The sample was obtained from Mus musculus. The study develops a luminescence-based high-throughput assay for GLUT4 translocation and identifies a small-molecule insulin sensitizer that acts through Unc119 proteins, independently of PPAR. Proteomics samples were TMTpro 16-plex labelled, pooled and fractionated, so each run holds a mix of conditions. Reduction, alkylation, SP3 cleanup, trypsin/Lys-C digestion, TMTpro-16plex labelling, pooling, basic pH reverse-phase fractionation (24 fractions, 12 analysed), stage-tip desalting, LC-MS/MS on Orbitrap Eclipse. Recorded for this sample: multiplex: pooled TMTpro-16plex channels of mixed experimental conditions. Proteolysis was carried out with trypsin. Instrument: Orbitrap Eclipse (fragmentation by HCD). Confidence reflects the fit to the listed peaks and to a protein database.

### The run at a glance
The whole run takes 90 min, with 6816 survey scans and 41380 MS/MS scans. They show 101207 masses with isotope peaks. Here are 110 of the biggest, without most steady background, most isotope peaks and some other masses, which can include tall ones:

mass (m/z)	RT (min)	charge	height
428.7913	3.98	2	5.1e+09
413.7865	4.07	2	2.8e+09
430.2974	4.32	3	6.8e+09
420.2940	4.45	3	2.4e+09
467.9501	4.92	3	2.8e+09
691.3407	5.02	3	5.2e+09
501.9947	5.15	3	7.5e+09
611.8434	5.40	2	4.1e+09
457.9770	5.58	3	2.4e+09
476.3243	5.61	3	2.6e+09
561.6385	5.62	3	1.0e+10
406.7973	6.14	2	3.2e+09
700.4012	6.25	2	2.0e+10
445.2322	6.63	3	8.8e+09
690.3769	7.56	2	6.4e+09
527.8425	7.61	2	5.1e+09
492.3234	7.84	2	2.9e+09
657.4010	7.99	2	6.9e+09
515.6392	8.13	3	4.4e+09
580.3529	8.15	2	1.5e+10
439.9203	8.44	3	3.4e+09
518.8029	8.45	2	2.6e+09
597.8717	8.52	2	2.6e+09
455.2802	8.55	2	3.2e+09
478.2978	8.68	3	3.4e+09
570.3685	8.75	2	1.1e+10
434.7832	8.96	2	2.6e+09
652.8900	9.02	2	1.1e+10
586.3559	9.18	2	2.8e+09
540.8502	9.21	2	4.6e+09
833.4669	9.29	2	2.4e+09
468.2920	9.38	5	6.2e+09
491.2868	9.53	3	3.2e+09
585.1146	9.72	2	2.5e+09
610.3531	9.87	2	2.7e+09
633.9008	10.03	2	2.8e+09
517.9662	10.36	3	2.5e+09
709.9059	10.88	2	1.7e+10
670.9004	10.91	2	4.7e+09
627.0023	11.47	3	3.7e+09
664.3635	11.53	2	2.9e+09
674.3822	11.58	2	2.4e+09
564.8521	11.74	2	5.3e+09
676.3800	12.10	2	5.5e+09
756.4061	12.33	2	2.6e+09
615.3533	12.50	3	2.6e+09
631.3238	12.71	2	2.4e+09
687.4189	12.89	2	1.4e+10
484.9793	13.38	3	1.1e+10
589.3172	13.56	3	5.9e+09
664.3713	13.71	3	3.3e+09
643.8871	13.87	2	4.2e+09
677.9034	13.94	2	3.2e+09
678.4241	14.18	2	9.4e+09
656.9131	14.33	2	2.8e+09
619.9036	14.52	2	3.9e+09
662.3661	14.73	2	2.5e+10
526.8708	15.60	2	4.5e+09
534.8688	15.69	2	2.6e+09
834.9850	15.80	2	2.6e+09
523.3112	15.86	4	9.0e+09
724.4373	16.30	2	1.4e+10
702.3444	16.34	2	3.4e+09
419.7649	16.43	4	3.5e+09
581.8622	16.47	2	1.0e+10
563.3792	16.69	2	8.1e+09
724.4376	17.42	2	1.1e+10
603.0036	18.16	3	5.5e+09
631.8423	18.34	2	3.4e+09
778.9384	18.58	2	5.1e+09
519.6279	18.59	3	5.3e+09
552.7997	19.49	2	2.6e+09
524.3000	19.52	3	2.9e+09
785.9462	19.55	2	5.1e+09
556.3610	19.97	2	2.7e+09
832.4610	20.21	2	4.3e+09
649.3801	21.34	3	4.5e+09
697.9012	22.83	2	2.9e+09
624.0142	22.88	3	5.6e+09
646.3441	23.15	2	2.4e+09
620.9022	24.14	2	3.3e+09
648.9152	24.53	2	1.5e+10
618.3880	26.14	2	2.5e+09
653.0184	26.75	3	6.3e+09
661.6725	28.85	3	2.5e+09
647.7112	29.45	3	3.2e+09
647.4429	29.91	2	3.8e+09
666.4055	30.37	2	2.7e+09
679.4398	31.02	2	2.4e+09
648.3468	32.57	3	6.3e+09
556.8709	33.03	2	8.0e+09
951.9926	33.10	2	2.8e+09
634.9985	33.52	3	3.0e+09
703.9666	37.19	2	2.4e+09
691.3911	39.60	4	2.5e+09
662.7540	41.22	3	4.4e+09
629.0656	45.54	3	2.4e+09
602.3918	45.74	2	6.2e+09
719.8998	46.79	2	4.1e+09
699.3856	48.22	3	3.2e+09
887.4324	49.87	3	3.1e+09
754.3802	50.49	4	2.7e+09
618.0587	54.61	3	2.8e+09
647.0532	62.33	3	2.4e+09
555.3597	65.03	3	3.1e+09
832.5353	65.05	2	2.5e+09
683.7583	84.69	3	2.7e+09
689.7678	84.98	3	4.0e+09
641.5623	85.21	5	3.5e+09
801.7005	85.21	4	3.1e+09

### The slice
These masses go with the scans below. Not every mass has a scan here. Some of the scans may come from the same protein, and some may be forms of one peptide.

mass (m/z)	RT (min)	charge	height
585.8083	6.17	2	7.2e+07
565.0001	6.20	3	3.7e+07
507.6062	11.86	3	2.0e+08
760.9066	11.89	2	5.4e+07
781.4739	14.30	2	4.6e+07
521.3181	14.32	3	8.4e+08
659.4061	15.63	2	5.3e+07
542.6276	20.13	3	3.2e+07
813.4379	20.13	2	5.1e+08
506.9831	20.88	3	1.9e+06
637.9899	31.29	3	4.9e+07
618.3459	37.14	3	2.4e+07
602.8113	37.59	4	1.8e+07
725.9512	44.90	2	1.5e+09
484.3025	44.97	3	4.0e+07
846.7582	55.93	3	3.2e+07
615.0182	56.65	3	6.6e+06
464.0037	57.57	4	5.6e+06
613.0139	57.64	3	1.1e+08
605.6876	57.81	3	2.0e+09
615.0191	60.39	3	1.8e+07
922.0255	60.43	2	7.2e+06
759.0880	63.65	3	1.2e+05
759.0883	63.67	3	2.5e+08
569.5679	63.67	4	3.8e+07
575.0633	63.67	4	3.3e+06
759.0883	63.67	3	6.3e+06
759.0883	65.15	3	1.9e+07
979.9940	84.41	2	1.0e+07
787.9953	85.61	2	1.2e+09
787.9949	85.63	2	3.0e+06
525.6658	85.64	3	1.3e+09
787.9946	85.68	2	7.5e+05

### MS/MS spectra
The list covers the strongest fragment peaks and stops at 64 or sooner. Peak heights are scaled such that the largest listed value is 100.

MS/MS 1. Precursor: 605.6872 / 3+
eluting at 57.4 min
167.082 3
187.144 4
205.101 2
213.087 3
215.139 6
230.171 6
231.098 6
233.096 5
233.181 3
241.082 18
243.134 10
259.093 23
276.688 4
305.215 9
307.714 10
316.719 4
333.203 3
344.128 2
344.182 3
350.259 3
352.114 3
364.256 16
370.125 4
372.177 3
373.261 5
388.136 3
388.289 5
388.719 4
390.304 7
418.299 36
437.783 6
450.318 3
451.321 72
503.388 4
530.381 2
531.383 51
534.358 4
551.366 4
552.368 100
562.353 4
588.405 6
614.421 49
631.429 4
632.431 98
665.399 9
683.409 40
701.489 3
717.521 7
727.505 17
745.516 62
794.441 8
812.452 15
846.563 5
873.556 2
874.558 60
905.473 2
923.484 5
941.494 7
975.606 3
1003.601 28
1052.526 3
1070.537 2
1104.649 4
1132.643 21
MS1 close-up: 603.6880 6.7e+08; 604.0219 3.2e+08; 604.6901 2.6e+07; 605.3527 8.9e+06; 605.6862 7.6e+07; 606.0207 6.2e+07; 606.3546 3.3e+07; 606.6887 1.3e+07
Peak labels: y1 = 451.32, y2 = 552.37, y2^2 = 276.69, y3 = 683.41, y4 = 812.45, y5 = 941.49, y6 = 1070.54, b1 = 418.30, b2 = 531.38, b3 = 632.43, b4 = 745.52, b5 = 874.56, b6 = 1003.60, b7 = 1132.64, y2-H2O = 534.36, y3-H2O = 665.40, y3-H2O^2 = 333.20, y4-H2O = 794.44, y5-H2O = 923.48, y6-H2O = 1052.53, b3-H2O = 614.42, b4-H2O = 727.51, a1 = 390.30, a2 = 503.39, a4 = 717.52, a5 = 846.56, a6 = 975.61, a7 = 1104.65, internal-IT-CO = 187.14, internal-MT-CO = 205.10, internal-IT = 215.14, internal-EE-CO = 231.10, internal-MT = 233.10, internal-EE-H2O = 241.08, internal-LE = 243.13, internal-EE = 259.09, internal-TLE = 344.18, internal-EEE-H2O = 370.13, internal-LEE = 372.18, internal-EEE = 388.14, intact tag = 305.22
Ranked matches:
1. (+304.21)-LITLEEEMTK(+304.21) (confidence 0.99)

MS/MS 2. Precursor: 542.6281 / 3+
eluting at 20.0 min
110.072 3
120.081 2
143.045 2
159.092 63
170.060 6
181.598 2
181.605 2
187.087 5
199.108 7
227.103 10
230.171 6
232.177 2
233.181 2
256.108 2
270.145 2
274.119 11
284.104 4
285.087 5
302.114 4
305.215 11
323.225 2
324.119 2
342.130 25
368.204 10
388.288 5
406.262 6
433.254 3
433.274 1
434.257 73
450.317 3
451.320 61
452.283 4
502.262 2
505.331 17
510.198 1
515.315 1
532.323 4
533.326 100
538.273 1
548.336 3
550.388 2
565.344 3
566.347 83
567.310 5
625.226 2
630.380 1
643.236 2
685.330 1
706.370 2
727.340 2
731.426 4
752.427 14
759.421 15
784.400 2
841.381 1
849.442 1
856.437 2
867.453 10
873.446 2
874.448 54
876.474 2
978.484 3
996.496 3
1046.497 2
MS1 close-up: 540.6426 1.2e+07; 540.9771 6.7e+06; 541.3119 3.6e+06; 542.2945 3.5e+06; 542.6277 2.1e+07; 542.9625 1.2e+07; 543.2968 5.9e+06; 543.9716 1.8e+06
Peak labels: y1 = 451.32, y2 = 566.35, y3 = 752.43, y4 = 867.45, y5 = 996.50, b1 = 434.26, b2 = 533.33, b3 = 630.38, b4 = 759.42, b5 = 874.45, y2-H2O = 548.34, y3-NH3^2 = 368.20, y4-H2O = 849.44, y5-H2O = 978.48, y6-H2O^2 = 538.27, b2-H2O = 515.32, b5-H2O = 856.44, a1 = 406.26, a2 = 505.33, a4 = 731.43, internal-PE-CO = 199.11, internal-PE = 227.10, internal-DW-CO = 274.12, internal-DW = 302.11, internal-PED-H2O = 324.12, internal-PED = 342.13, internal-PEDWD = 643.24, Imm-W = 159.09, intact tag = 305.22
Ranked matches:
1. (+304.21)-EVPEDWDK(+304.21) (confidence 0.99)

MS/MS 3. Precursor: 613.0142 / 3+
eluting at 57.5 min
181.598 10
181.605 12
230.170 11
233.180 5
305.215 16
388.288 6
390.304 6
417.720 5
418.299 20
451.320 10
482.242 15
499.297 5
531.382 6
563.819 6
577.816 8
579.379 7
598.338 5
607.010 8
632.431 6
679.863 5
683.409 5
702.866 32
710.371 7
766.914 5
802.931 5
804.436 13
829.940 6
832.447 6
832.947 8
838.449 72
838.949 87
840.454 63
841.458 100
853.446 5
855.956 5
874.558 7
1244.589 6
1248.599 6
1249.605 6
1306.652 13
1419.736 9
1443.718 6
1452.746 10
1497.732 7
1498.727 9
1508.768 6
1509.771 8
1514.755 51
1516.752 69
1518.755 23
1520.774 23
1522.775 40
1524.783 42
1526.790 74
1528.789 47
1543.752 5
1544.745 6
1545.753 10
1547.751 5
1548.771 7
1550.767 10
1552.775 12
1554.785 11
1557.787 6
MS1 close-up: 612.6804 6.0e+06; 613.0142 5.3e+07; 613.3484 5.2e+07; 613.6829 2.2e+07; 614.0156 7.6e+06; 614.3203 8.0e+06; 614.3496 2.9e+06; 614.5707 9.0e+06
Peak labels: y1 = 451.32, y3 = 683.41, y5^2 = 482.24, y8 = 1306.65, y9 = 1419.74, y9^2 = 710.37, b1 = 418.30, b2 = 531.38, b3 = 632.43, b5 = 874.56, a1 = 390.30, parent-H2O^3 = 607.01, intact tag = 305.22
Ranked matches:
1. (+304.21)-LITLEEEMTK(+304.21) and a sodium ion in place of a proton (+21.982 Da), position not fixed by the fragments (confidence 0.40)
2. other (confidence 0.60)

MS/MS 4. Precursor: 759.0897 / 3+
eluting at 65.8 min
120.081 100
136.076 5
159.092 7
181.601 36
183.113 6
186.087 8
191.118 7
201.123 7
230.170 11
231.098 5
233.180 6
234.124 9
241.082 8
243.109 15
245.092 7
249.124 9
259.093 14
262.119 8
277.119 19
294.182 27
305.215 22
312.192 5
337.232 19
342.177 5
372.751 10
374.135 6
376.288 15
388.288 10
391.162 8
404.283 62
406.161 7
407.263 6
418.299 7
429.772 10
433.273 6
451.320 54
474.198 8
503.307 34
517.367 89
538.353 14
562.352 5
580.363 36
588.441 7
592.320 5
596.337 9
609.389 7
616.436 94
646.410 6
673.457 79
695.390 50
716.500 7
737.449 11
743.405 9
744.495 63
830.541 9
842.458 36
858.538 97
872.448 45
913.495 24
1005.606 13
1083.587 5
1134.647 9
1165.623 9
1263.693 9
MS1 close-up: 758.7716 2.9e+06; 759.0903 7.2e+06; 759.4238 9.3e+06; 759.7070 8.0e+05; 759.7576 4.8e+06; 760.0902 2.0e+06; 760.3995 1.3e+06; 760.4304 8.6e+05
Peak labels: y1 = 451.32, y2 = 580.36, y3 = 695.39, y4 = 842.46, y5 = 913.50, b1 = 404.28, b2 = 517.37, b3 = 616.44, b4 = 673.46, b5 = 744.50, b6 = 858.54, b7 = 1005.61, b8 = 1134.65, b9 = 1263.69, y2-H2O = 562.35, a1 = 376.29, a3 = 588.44, a5 = 716.50, a6 = 830.54, internal-AN = 186.09, internal-EE-CO = 231.10, internal-NF-CO = 234.12, internal-EE-H2O = 241.08, internal-GAN = 243.11, internal-FE-CO = 249.12, internal-EE = 259.09, internal-NF = 262.12, internal-FE = 277.12, internal-VGAN = 342.18, internal-NFE = 391.16, internal-FEE = 406.16, Imm-F = 120.08, intact tag = 305.22
Ranked matches:
1. (+304.21)-VLVGANFEEVAFDEK(+304.21) (confidence 0.99)

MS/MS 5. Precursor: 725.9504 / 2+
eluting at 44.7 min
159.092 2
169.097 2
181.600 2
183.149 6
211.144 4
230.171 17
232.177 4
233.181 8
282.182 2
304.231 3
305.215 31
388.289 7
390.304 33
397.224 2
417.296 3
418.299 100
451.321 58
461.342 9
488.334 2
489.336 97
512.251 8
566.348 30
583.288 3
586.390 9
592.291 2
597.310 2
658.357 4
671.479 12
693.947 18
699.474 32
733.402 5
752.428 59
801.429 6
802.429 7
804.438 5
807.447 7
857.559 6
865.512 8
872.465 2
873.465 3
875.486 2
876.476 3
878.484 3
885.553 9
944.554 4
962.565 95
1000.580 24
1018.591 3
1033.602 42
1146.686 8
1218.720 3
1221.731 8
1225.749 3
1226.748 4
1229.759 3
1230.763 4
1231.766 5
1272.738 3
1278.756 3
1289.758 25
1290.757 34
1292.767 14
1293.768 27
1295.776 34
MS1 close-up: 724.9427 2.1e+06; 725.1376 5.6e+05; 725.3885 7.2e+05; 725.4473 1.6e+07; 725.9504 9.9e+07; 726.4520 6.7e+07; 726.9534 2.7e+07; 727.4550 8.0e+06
Peak labels: y1 = 451.32, y2 = 566.35, y3 = 752.43, y4 = 865.51, y5 = 962.57, y6 = 1033.60, b1 = 418.30, b2 = 489.34, b3 = 586.39, b4 = 699.47, b5 = 885.55, b6 = 1000.58, y5-H2O = 944.55, a1 = 390.30, a2 = 461.34, a4 = 671.48, a5 = 857.56, internal-AP = 169.10, internal-PI-CO = 183.15, internal-PI = 211.14, internal-API = 282.18, internal-PIW = 397.22, internal-PIWD = 512.25, Imm-W = 159.09, intact tag = 305.22
Ranked matches:
1. (+304.21)-LAPIWDK(+304.21) (confidence 0.99)

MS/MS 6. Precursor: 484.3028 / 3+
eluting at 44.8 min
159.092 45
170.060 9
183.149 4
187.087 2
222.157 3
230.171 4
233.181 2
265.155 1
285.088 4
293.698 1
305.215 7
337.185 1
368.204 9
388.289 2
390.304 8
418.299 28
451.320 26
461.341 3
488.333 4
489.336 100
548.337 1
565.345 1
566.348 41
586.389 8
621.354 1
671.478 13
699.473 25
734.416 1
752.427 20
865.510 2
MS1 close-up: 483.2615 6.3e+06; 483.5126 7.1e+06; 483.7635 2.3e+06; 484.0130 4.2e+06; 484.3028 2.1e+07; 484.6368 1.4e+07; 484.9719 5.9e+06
Same neutral mass as scan 5, at another charge and at about the same time. Recurring here: scan 5's b1, b2, b3, b4, y1, y2, y3 and y4.
Peak labels: y1 = 451.32, y2 = 566.35, y3 = 752.43, y4 = 865.51, b1 = 418.30, b2 = 489.34, b3 = 586.39, b4 = 699.47, y2-H2O = 548.34, y3-H2O = 734.42, y3-NH3^2 = 368.20, a1 = 390.30, a2 = 461.34, a4 = 671.48, Imm-W = 159.09, intact tag = 305.22
Ranked matches:
1. (+304.21)-LAPIWDK(+304.21) (confidence 0.99)

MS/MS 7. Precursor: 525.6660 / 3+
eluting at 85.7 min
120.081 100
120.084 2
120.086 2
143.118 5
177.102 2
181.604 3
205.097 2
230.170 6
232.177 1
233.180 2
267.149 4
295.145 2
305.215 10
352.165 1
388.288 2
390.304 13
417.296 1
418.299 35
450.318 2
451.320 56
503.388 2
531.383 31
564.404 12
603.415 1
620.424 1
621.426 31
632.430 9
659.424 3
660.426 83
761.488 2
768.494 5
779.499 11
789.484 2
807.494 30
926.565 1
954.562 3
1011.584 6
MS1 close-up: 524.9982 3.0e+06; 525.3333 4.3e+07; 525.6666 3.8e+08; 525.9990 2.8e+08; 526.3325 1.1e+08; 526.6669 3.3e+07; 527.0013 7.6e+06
Peak labels: y1 = 451.32, y2 = 564.40, y3 = 621.43, y4 = 768.49, b1 = 418.30, b2 = 531.38, b3 = 660.43, b4 = 807.49, b5 = 954.56, b6 = 1011.58, y3-H2O = 603.42, b4-H2O = 789.48, a1 = 390.30, a2 = 503.39, a3 = 632.43, a4 = 779.50, a5 = 926.57, internal-FG-CO = 177.10, internal-FG = 205.10, internal-FF-CO = 267.15, internal-FF = 295.15, internal-FFG = 352.17, Imm-F = 120.08, intact tag = 305.22
Ranked matches:
1. (+304.21)-ILEFFGLK(+304.21) (confidence 0.99)

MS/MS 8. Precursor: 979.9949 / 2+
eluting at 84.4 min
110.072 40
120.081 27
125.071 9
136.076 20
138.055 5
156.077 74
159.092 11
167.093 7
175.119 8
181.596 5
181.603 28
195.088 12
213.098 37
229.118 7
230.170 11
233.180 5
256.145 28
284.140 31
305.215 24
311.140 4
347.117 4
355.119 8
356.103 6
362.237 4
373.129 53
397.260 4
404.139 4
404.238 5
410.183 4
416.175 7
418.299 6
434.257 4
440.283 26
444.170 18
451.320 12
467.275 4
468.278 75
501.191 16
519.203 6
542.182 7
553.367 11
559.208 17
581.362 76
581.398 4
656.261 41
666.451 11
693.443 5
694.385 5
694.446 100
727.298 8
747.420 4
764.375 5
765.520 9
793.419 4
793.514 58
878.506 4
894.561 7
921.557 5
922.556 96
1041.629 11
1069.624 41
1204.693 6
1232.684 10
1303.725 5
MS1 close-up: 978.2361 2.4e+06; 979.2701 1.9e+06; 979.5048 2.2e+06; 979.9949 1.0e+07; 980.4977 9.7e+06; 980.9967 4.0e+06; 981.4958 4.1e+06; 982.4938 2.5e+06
Peak labels: y1 = 156.08, y2 = 213.10, y3 = 373.13, y4 = 559.21, y5 = 656.26, y6 = 727.30, b1 = 468.28, b2 = 581.36, b3 = 694.45, b4 = 793.51, b5 = 922.56, b6 = 1069.62, b7 = 1232.68, b8 = 1303.73, y2-H2O = 195.09, y3-H2O = 355.12, a1 = 440.28, a2 = 553.37, a3 = 666.45, a4 = 765.52, a5 = 894.56, a6 = 1041.63, a7 = 1204.69, internal-VE = 229.12, internal-PW-CO = 256.15, internal-PW = 284.14, internal-FY = 311.14, internal-WC(+57.02) = 347.12, internal-WC(+57.02)G = 404.14, internal-PWC(+57.02) = 444.17, internal-PWC(+57.02)G = 501.19, Imm-H = 110.07, Imm-F = 120.08, Imm-Y = 136.08, Imm-W = 159.09, intact tag = 305.22
Ranked matches:
1. (+304.21)-YLLVEFYAPWC(+57.02)GH (confidence 0.99)

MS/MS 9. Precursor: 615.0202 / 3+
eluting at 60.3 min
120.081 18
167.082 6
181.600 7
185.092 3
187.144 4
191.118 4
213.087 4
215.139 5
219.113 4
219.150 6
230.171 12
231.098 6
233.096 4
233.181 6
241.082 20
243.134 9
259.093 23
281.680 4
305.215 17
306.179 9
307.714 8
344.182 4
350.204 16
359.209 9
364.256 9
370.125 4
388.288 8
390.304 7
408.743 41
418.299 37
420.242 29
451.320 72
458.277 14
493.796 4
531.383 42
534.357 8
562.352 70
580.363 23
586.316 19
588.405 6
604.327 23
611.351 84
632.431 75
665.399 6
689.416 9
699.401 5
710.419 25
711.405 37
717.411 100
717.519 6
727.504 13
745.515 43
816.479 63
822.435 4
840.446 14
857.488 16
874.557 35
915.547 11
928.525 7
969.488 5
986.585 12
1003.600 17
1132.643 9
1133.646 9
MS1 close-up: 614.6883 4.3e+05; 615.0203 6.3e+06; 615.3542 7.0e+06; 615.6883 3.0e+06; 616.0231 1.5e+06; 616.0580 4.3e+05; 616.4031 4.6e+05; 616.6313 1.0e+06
Against scan 1, this peptide measures about 28.00 Da heavier. The peaks in common include that scan's b1, b2, b3, b4, b5, b6, b7 and y1. Shifted by that mass: that scan's y2 to 580.36, y3 to 711.41, y4 to 840.45, y5 to 969.49.
Peak labels: y1 = 451.32, y2 = 580.36, y3 = 711.41, y4 = 840.45, y5 = 969.49, b1 = 418.30, b2 = 531.38, b3 = 632.43, b4 = 745.52, b5 = 874.56, b6 = 1003.60, b7 = 1132.64, y2-H2O = 562.35, y2-H2O^2 = 281.68, y4-H2O = 822.44, b4-H2O = 727.50, a1 = 390.30, a4 = 717.52, internal-IT-CO = 187.14, internal-IT = 215.14, internal-EE-CO = 231.10, internal-EE-H2O = 241.08, internal-LE = 243.13, internal-EE = 259.09, internal-TLE = 344.18, intact tag = 305.22, b7 iso1 = 1133.65
Ranked matches:
1. (+304.21)-LITLEEEMT(+27.99)K(+304.21) (confidence 0.90)

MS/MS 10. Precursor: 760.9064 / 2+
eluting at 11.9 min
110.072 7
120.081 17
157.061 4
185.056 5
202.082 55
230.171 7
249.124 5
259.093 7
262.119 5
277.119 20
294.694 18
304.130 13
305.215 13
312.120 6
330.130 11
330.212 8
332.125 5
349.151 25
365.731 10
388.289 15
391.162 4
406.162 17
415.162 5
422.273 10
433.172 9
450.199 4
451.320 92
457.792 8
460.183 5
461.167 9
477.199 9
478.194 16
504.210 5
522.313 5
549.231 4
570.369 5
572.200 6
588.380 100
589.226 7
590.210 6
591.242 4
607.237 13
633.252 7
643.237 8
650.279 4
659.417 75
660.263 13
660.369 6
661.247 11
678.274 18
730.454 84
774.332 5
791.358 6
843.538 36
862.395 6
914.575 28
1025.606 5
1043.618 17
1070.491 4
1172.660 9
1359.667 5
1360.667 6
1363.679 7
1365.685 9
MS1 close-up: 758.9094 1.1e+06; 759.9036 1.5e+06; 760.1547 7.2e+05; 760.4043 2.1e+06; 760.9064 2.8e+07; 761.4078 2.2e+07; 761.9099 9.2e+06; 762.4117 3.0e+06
Peak labels: y1 = 451.32, y2 = 588.38, y3 = 659.42, y4 = 730.45, y5 = 843.54, y5^2 = 422.27, y6 = 914.58, y6^2 = 457.79, y7 = 1043.62, y7^2 = 522.31, y8 = 1172.66, y9^2 = 660.37, b2 = 202.08, b3 = 349.15, b4 = 478.19, b5 = 607.24, b6 = 678.27, b7 = 791.36, b8 = 862.40, b10 = 1070.49, y2-H2O = 570.37, y7-H2O = 1025.61, b2-NH3 = 185.06, b3-NH3 = 332.13, b4-H2O = 460.18, b4-NH3 = 461.17, b5-H2O = 589.23, b5-NH3 = 590.21, b6-H2O = 660.26, b6-NH3 = 661.25, b7-NH3 = 774.33, a4 = 450.20, a6 = 650.28, internal-FE-CO = 249.12, internal-EE = 259.09, internal-NF = 262.12, internal-FE = 277.12, internal-EEA-H2O = 312.12, internal-EEA = 330.13, internal-NFE = 391.16, internal-FEE = 406.16, internal-FEEA = 477.20, Imm-H = 110.07, Imm-F = 120.08, intact tag = 305.22
Ranked matches:
1. SNFEEALAAHK(+304.21) (confidence 0.99)

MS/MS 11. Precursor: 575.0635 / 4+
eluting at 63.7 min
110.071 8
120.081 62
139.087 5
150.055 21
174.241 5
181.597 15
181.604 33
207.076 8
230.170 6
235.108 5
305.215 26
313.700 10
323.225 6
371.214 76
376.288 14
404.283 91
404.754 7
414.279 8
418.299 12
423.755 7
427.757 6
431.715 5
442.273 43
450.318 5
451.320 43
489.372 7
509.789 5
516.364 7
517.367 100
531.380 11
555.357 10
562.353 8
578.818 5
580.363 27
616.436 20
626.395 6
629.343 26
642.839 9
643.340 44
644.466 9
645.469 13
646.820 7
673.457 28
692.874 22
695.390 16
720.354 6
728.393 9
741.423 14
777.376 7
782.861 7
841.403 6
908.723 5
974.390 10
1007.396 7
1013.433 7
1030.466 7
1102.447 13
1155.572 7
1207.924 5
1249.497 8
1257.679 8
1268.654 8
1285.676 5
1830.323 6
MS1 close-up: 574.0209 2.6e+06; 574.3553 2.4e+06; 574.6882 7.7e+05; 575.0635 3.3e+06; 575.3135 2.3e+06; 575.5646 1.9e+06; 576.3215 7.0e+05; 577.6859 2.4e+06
Compared with scan 4, the neutral mass is about 21.98 Da heavier. The peaks in common include that scan's b1, b2, b3, b4, y1, y2 and y3. Moved by the same mass: that scan's b9 to 1285.68.
Peak labels: y1 = 451.32, y2 = 580.36, y3 = 695.39, y8^2 = 646.82, y9^2 = 720.35, y10^2 = 777.38, y12^2 = 841.40, b1 = 404.28, b2 = 517.37, b3 = 616.44, b4 = 673.46, b9 = 1285.68, y2-H2O = 562.35, b9-NH3 = 1268.65, a1 = 376.29, a2 = 489.37, a9 = 1257.68, Imm-F = 120.08, intact tag = 305.22
Ranked matches:
1. (+304.21)-VLVGANFEEVAFDEK(+304.21) + a sodium ion in place of a proton (+21.982 Da) (site open) (confidence 0.90)

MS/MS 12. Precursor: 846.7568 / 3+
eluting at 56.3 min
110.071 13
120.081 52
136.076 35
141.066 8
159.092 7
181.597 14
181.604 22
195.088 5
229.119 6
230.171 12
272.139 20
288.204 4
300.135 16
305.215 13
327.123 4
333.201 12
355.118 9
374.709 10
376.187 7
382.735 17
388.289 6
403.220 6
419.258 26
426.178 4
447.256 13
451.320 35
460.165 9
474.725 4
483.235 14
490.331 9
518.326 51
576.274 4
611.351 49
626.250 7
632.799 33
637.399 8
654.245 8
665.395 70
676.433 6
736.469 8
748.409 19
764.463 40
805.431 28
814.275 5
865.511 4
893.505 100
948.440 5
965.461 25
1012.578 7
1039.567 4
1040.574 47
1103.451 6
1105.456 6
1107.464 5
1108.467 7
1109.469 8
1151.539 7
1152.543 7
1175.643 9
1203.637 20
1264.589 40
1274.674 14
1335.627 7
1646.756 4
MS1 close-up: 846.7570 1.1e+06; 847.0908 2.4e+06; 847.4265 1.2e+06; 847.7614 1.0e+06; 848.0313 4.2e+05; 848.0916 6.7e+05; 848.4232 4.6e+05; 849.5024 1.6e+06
Peak labels: y1 = 451.32, y2 = 611.35, y3 = 748.41, y3^2 = 374.71, y4 = 805.43, y4^2 = 403.22, y5 = 965.46, y5^2 = 483.24, y6 = 1151.54, y6^2 = 576.27, y7 = 1264.59, y7^2 = 632.80, y8 = 1335.63, b1 = 419.26, b2 = 518.33, b3 = 665.40, b4 = 764.46, b5 = 893.51, b6 = 1040.57, b7 = 1203.64, b8 = 1274.67, y5-NH3 = 948.44, y5-NH3^2 = 474.73, a2 = 490.33, a3 = 637.40, a4 = 736.47, a5 = 865.51, a6 = 1012.58, a7 = 1175.64, internal-GH = 195.09, internal-VE = 229.12, internal-P(+15.99)W-CO = 272.14, internal-P(+15.99)W = 300.14, internal-C(+57.02)GH = 355.12, internal-FVE = 376.19, internal-P(+15.99)WC(+57.02) = 460.17, internal-P(+15.99)WC(+57.02)GH = 654.25, internal-P(+15.99)WC(+57.02)GHC(+57.02) = 814.28, Imm-H = 110.07, Imm-F = 120.08, Imm-Y = 136.08, Imm-W = 159.09, intact tag = 305.22, y6 iso1 = 1152.54
Ranked matches:
1. (+304.21)-NVFVEFYAP(+15.99)WC(+57.02)GHC(+57.02)K(+304.21) (confidence 0.90)

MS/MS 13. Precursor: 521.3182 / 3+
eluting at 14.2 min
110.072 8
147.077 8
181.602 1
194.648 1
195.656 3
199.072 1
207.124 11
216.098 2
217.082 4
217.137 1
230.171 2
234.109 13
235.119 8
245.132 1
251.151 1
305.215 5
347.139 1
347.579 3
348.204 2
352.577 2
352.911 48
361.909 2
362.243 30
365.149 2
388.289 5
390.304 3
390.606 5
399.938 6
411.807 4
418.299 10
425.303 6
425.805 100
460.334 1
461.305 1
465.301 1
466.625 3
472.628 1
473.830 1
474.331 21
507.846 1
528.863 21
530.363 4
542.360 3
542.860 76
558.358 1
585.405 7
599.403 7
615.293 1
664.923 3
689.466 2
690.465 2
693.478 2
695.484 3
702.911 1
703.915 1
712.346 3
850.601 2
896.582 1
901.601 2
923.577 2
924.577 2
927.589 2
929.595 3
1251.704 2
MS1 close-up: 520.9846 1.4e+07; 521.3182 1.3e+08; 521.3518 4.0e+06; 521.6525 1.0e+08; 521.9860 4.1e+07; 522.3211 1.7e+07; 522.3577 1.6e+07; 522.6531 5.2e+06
Peak labels: y1 = 147.08, y2 = 234.11, y3 = 365.15, y5 = 615.29, y6 = 712.35, b1 = 418.30, b2 = 850.60, b2^2 = 425.81, b3^2 = 474.33, b4^2 = 542.86, b5^2 = 599.40, b6^2 = 664.92, y2-H2O = 216.10, y2-NH3 = 217.08, y3-H2O = 347.14, a1 = 390.30, internal-PH-CO = 207.12, internal-LM-CO = 217.14, internal-PH = 235.12, internal-LM = 245.13, internal-HL = 251.15, internal-PHL = 348.20, internal-K(+304.21)P = 530.36, Imm-H = 110.07, intact tag = 305.22
Ranked matches:
1. (+304.21)-IK(+304.21)PHLMSQ (confidence 0.99)

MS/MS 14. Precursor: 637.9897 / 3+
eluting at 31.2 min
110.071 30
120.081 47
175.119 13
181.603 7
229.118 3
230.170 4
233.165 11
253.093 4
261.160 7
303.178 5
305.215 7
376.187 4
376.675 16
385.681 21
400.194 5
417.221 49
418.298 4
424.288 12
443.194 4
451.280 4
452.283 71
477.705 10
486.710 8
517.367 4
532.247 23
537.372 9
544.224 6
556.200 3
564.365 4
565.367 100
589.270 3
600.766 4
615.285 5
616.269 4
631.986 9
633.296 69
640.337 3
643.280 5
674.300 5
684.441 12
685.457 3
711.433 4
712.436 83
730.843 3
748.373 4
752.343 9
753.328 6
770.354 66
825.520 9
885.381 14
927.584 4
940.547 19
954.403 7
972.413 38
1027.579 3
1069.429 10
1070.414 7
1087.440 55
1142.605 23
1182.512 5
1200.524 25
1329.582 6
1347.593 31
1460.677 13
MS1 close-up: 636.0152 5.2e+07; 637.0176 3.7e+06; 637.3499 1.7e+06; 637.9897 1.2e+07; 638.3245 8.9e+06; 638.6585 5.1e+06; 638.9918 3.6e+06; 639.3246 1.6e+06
Peak labels: y1 = 175.12, y2 = 303.18, y3 = 417.22, y4 = 532.25, y5 = 633.30, y6 = 770.35, y6^2 = 385.68, y7 = 885.38, y7^2 = 443.19, y8 = 972.41, y8^2 = 486.71, y9 = 1087.44, y9^2 = 544.22, y10 = 1200.52, y10^2 = 600.77, y11 = 1347.59, y11^2 = 674.30, y12 = 1460.68, y12^2 = 730.84, b1 = 452.28, b2 = 565.37, b3 = 712.44, b4 = 825.52, b5 = 940.55, b6 = 1027.58, b7 = 1142.61, b8^2 = 640.34, b10^2 = 748.37, y3-NH3 = 400.19, y5-H2O = 615.29, y5-NH3 = 616.27, y6-H2O = 752.34, y6-NH3 = 753.33, y6-H2O^2 = 376.68, y8-H2O = 954.40, y8-H2O^2 = 477.71, y9-H2O = 1069.43, y9-NH3 = 1070.41, y10-H2O = 1182.51, y11-H2O = 1329.58, a1 = 424.29, a2 = 537.37, a3 = 684.44, parent-H2O^3 = 631.99, internal-ID = 229.12, internal-IF-CO = 233.17, internal-DH = 253.09, internal-IF = 261.16, internal-FID = 376.19, Imm-H = 110.07, Imm-F = 120.08, intact tag = 305.22
Ranked matches:
1. (+304.21)-FIFIDSDHTDNQR (confidence 0.99)

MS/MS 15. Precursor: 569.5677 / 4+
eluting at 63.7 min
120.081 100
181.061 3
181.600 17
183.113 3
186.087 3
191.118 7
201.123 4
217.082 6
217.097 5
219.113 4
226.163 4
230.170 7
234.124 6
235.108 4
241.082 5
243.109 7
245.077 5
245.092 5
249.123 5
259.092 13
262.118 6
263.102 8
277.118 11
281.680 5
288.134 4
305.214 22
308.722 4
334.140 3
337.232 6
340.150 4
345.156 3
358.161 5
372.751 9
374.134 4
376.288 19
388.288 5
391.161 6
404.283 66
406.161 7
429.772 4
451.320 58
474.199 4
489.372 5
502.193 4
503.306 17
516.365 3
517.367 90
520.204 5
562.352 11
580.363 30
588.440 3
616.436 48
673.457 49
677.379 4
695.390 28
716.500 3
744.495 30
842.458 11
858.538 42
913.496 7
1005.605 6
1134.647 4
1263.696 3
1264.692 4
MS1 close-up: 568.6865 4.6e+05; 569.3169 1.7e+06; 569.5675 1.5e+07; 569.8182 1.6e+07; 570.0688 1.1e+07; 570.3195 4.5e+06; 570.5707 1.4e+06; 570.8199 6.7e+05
The same neutral mass as scan 4, at another charge, but 2 min earlier. The peaks in common include scan 4's b7, b8, b9, y1, y2, y3, y4 and y5.
Peak labels: y1 = 451.32, y1^2 = 226.16, y2 = 580.36, y3 = 695.39, y4 = 842.46, y5 = 913.50, b1 = 404.28, b2 = 517.37, b3 = 616.44, b4 = 673.46, b5 = 744.50, b6 = 858.54, b7 = 1005.61, b8 = 1134.65, b9 = 1263.70, y2-H2O = 562.35, y2-H2O^2 = 281.68, y3-H2O = 677.38, a1 = 376.29, a2 = 489.37, a3 = 588.44, a5 = 716.50, internal-AN = 186.09, internal-AF-CO = 191.12, internal-DE-CO = 217.08, internal-AF = 219.11, internal-NF-CO = 234.12, internal-FD-CO = 235.11, internal-EE-H2O = 241.08, internal-GAN = 243.11, internal-DE = 245.08, internal-FE-CO = 249.12, internal-EE = 259.09, internal-NF = 262.12, internal-FD = 263.10, internal-FE = 277.12, internal-AFD = 334.14, internal-EEV-H2O = 340.15, internal-EEV = 358.16, internal-NFE = 391.16, internal-FEE = 406.16, internal-NFEE = 520.20, Imm-F = 120.08, intact tag = 305.21, b9 iso1 = 1264.69
Ranked matches:
1. (+304.21)-VLVGANFEEVAFDEK(+304.21) (confidence 0.99)

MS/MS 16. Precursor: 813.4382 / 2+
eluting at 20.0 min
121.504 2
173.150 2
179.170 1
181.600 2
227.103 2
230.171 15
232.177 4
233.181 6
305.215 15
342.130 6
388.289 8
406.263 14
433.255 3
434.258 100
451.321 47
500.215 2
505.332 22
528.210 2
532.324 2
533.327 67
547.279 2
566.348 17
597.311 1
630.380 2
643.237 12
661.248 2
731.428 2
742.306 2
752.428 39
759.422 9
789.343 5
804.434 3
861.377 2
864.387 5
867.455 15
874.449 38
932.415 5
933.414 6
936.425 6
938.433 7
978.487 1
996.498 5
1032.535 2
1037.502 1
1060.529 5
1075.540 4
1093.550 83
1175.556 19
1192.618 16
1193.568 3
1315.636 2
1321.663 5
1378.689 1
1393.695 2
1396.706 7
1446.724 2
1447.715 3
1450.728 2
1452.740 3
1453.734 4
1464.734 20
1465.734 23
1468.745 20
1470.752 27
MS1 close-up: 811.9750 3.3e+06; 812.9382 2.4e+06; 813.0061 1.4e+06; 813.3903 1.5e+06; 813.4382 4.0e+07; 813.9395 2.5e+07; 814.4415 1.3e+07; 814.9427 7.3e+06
Same neutral mass as scan 2, in a different charge state and at about the same time. Recurring here: that scan's b3, b4, b5, y1, y2, y3, y4 and y5.
Peak labels: y1 = 451.32, y2 = 566.35, y3 = 752.43, y4 = 867.46, y5 = 996.50, y6 = 1093.55, y6^2 = 547.28, y7 = 1192.62, b1 = 434.26, b2 = 533.33, b3 = 630.38, b4 = 759.42, b5 = 874.45, b6 = 1060.53, b7 = 1175.56, y5-H2O = 978.49, y6-H2O = 1075.54, a1 = 406.26, a2 = 505.33, a4 = 731.43, a6 = 1032.54, parent-H2O^2 = 804.43, internal-PE = 227.10, internal-PED = 342.13, internal-PEDW = 528.21, internal-PEDWD = 643.24, intact tag = 305.22
Ranked matches:
1. (+304.21)-EVPEDWDK(+304.21) (confidence 0.99)

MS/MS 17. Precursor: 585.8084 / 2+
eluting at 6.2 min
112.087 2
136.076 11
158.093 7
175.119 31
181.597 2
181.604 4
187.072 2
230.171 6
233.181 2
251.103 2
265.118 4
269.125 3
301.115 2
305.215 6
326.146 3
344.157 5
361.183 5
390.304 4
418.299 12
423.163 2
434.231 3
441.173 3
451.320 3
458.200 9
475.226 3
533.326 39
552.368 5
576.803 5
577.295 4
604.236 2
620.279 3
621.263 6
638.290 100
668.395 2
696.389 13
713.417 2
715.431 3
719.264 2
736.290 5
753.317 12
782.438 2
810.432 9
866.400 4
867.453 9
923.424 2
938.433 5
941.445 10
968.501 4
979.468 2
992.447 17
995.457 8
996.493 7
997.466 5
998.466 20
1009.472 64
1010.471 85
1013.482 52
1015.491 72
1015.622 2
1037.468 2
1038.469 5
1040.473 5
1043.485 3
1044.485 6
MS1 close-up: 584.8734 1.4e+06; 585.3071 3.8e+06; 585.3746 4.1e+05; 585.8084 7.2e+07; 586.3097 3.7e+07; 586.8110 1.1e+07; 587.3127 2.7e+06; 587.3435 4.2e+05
Peak labels: y1 = 175.12, y3 = 361.18, y4 = 475.23, y5 = 638.29, y6 = 753.32, b1 = 418.30, b2 = 533.33, b3 = 696.39, b4 = 810.43, b5 = 867.45, b6 = 996.49, y1-NH3 = 158.09, y3-NH3 = 344.16, y4-NH3 = 458.20, y5-H2O = 620.28, y5-NH3 = 621.26, y6-NH3 = 736.29, b6-NH3 = 979.47, a1 = 390.30, a3 = 668.40, a4 = 782.44, a6 = 968.50, parent-H2O^2 = 576.80, parent-NH3^2 = 577.30, internal-GE = 187.07, internal-NGE = 301.12, Imm-R-NH3 = 112.09, Imm-Y = 136.08, intact tag = 305.22
Ranked matches:
1. (+304.21)-IDYNGER (confidence 0.99)

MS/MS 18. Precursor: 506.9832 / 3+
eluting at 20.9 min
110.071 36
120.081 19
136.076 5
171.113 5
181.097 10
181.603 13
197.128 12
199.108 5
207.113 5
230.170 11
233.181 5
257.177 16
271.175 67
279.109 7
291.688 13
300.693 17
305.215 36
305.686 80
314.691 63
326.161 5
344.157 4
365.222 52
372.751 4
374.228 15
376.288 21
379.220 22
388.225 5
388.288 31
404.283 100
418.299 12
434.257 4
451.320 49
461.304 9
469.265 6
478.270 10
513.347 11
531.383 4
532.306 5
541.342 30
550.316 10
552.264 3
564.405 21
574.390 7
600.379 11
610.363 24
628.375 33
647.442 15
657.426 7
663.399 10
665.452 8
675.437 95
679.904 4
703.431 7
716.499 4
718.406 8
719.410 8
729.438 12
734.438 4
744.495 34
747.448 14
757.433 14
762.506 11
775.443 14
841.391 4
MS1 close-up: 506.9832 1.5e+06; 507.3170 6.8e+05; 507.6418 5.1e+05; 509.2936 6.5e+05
Peak labels: y1 = 451.32, y2 = 564.41, y3 = 647.44, y4 = 744.50, y4^2 = 372.75, b1 = 404.28, b2 = 541.34, b2^2 = 271.18, b3 = 628.38, b3^2 = 314.69, b4 = 775.44, b4^2 = 388.23, b6^2 = 478.27, b3-H2O = 610.36, b3-H2O^2 = 305.69, b4-H2O = 757.43, b4-H2O^2 = 379.22, b6-H2O^2 = 469.27, a1 = 376.29, a2 = 513.35, a3 = 600.38, a4 = 747.45, internal-PT(-18.01) = 181.10, internal-T(-18.01)L = 197.13, Imm-H = 110.07, Imm-F = 120.08, intact tag = 305.22
Ranked matches:
1. (+304.21)-VHSFPT(-18.01)LK(+304.21) (confidence 0.85)
2. other (confidence 0.15)

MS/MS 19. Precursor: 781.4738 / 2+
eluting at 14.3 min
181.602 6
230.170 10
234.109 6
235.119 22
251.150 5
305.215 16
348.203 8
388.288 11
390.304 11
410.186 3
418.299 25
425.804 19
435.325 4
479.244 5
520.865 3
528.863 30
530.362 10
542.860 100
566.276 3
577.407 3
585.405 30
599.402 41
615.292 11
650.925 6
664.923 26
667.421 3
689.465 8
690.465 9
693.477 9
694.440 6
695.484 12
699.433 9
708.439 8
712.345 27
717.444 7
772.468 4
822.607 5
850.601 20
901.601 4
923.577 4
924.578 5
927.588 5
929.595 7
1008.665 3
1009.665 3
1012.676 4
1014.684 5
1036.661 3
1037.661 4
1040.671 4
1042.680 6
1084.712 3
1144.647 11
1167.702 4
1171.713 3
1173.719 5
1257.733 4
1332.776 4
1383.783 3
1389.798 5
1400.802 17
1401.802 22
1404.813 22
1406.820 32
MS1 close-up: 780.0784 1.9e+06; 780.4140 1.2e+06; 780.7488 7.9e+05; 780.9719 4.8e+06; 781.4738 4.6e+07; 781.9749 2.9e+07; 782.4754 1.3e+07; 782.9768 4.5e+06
Same neutral mass as scan 13, at another charge and at about the same time. The peaks in common include that scan's b1, b2, b4^2, b5^2, b6^2, y2, y5 and y6.
Peak labels: y2 = 234.11, y5 = 615.29, y6 = 712.35, y7 = 1144.65, b1 = 418.30, b2 = 850.60, b4 = 1084.71, b4^2 = 542.86, b5^2 = 599.40, b6^2 = 664.92, b7^2 = 708.44, b7-H2O^2 = 699.43, a1 = 390.30, a2 = 822.61, parent-H2O^2 = 772.47, internal-PH = 235.12, internal-HL = 251.15, internal-PHL = 348.20, internal-PHLM = 479.24, internal-K(+304.21)P = 530.36, internal-PHLMS = 566.28, internal-K(+304.21)PH = 667.42, intact tag = 305.22
Ranked matches:
1. (+304.21)-IK(+304.21)PHLMSQ (confidence 0.99)

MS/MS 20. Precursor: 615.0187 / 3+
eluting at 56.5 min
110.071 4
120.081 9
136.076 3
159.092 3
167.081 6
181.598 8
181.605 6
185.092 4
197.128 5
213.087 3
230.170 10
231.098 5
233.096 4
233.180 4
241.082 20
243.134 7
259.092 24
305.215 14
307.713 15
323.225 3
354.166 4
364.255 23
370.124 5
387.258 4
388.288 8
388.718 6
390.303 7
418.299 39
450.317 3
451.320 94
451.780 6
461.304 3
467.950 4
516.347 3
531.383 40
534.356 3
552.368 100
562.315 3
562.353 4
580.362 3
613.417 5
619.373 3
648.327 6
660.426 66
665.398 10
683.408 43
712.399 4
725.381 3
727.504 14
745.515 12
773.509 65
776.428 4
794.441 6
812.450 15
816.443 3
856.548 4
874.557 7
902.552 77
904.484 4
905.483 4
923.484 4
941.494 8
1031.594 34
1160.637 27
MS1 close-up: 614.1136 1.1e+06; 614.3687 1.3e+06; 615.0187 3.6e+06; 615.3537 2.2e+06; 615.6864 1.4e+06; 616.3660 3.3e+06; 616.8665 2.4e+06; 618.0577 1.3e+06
The same precursor as scan 9, but 4 min earlier. A modification may sit on another residue here, which would move the fragments between the two sites. Shared peaks include that scan's b1, b2 and y1.
Peak labels: y1 = 451.32, y2 = 552.37, y3 = 683.41, y4 = 812.45, y5 = 941.49, b1 = 418.30, b2 = 531.38, b3 = 660.43, b4 = 773.51, b5 = 902.55, b6 = 1031.59, b7 = 1160.64, y2-H2O = 534.36, y3-H2O = 665.40, y4-H2O = 794.44, y5-H2O = 923.48, y8-NH3^2 = 648.33, a1 = 390.30, a4 = 745.52, a5 = 874.56, internal-EE-CO = 231.10, internal-MT = 233.10, internal-EE-H2O = 241.08, internal-IT(+27.99) = 243.13, internal-EE = 259.09, intact tag = 305.22
Ranked matches:
1. (+304.21)-LIT(+27.99)LEEEMTK(+304.21) (confidence 0.90)

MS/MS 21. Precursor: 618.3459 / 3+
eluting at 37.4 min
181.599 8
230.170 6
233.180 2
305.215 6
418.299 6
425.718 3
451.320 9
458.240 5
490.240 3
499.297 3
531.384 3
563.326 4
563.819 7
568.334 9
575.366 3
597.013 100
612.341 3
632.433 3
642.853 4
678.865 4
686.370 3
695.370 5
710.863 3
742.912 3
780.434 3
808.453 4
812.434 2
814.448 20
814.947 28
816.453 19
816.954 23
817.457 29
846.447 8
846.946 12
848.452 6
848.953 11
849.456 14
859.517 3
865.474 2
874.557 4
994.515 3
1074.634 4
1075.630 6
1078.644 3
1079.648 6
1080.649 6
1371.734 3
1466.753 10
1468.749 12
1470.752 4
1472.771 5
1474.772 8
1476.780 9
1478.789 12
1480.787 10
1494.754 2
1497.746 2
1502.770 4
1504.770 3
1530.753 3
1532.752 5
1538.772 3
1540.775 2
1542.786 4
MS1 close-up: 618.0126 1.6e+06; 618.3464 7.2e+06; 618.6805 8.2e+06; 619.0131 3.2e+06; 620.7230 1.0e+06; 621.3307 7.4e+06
Peak labels: y1 = 451.32, y4^2 = 425.72, y5^2 = 490.24, b1 = 418.30, b2 = 531.38, b3 = 632.43, b5 = 874.56, y5-CH4SO^2 = 458.24, y9-CH4SO = 1371.73, parent-CH4SO^3 = 597.01, parent-H2O^3 = 612.34, intact tag = 305.22
Ranked matches:
1. (+304.21)-LITLEEEM(+15.99)TK(+304.21) with a sodium ion in place of a proton (+21.982 Da) (unlocalised) (confidence 0.40)
2. other (confidence 0.60)

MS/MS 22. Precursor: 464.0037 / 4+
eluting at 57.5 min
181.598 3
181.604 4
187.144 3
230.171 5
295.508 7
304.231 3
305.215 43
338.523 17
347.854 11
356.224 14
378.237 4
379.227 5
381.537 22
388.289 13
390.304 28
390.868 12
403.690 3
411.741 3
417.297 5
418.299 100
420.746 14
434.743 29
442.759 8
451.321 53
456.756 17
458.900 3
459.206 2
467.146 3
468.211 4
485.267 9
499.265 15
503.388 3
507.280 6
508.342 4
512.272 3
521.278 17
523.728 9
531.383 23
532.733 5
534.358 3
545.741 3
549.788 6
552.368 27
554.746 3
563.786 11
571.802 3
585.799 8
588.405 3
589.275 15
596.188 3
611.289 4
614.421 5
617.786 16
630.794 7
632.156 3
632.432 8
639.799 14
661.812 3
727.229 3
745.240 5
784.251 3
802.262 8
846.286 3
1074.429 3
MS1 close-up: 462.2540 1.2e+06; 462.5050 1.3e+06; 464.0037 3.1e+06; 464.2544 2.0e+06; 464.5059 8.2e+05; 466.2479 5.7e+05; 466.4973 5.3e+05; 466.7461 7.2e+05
Compared with scan 1, the neutral mass is about 37.95 Da heavier. Shared peaks include scan 1's b1, b2, b3, y1 and y2.
Peak labels: y1 = 451.32, y2 = 552.37, y6^2 = 554.75, y7^2 = 611.29, y8^2 = 661.81, b1 = 418.30, b2 = 531.38, b3 = 632.43, y2-H2O = 534.36, y6-H2O^2 = 545.74, b3-H2O = 614.42, a1 = 390.30, a2 = 503.39, intact tag = 305.22
Ranked matches:
1. (+304.21)-LITLEEEMTK(+304.21) with a calcium ion in place of two protons (+37.947 Da); the site is not settled (confidence 0.90)

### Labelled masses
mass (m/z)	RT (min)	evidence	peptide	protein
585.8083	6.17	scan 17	(+304.21)-IDYNGER	P4hb
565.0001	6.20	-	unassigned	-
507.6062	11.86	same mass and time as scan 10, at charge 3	SNFEEALAAHK(+304.21)	P4hb
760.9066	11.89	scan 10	SNFEEALAAHK(+304.21)	P4hb
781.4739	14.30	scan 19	(+304.21)-IK(+304.21)PHLMSQ	P4hb
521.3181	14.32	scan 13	(+304.21)-IK(+304.21)PHLMSQ	P4hb
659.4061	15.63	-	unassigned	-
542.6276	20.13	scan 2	(+304.21)-EVPEDWDK(+304.21)	P4hb
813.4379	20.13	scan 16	(+304.21)-EVPEDWDK(+304.21)	P4hb
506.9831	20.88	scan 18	(+304.21)-VHSFPT(-18.01)LK(+304.21)	P4hb
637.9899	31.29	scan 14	(+304.21)-FIFIDSDHTDNQR	P4hb
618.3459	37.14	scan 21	(+304.21)-LITLEEEM(+15.99)TK(+304.21) plus a sodium ion in place of a proton (+21.982 Da), site not determined (only a guess)	P4hb, if the peptide is right
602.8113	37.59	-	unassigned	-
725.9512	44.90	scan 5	(+304.21)-LAPIWDK(+304.21)	P4hb
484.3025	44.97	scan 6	(+304.21)-LAPIWDK(+304.21)	P4hb
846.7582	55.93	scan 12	(+304.21)-NVFVEFYAP(+15.99)WC(+57.02)GHC(+57.02)K(+304.21)	P4hb
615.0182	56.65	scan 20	(+304.21)-LIT(+27.99)LEEEMTK(+304.21)	P4hb
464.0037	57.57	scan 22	(+304.21)-LITLEEEMTK(+304.21) with a calcium ion in place of two protons (+37.947 Da) (unlocalised)	P4hb
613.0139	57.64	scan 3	(+304.21)-LITLEEEMTK(+304.21) + a sodium ion in place of a proton (+21.982 Da) (site open) (only a guess)	P4hb, if the peptide is right
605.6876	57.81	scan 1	(+304.21)-LITLEEEMTK(+304.21)	P4hb
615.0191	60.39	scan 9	(+304.21)-LITLEEEMT(+27.99)K(+304.21)	P4hb
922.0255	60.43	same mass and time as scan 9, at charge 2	(+304.21)-LITLEEEMT(+27.99)K(+304.21)	P4hb
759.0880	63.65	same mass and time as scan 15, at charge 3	(+304.21)-VLVGANFEEVAFDEK(+304.21)	P4hb
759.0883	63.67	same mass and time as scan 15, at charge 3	(+304.21)-VLVGANFEEVAFDEK(+304.21)	P4hb
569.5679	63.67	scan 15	(+304.21)-VLVGANFEEVAFDEK(+304.21)	P4hb
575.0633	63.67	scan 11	(+304.21)-VLVGANFEEVAFDEK(+304.21) with a sodium ion in place of a proton (+21.982 Da) (unlocalised)	P4hb
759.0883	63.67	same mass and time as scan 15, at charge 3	(+304.21)-VLVGANFEEVAFDEK(+304.21)	P4hb
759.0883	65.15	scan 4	(+304.21)-VLVGANFEEVAFDEK(+304.21)	P4hb
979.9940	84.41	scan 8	(+304.21)-YLLVEFYAPWC(+57.02)GH	P4hb
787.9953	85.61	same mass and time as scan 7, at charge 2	(+304.21)-ILEFFGLK(+304.21)	P4hb
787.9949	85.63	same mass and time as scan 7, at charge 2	(+304.21)-ILEFFGLK(+304.21)	P4hb
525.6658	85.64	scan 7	(+304.21)-ILEFFGLK(+304.21)	P4hb
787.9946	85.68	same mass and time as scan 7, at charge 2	(+304.21)-ILEFFGLK(+304.21)	P4hb

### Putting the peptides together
- Scans 1, 2, 4, 5, 6, 7, 8, 9, 10, 11, 12, 13, 14, 15, 16, 17, 18, 19, 20 and 22: 12 peptides of Protein disulfide-isomerase (P4hb, P09103). These scans cover residues 34-57, 290-310, 319-328, 353-368, 373-387, 389-403, 405-411, 439-446 and 457-463 of its 509 residues. Scans 3 and 21 may belong here too.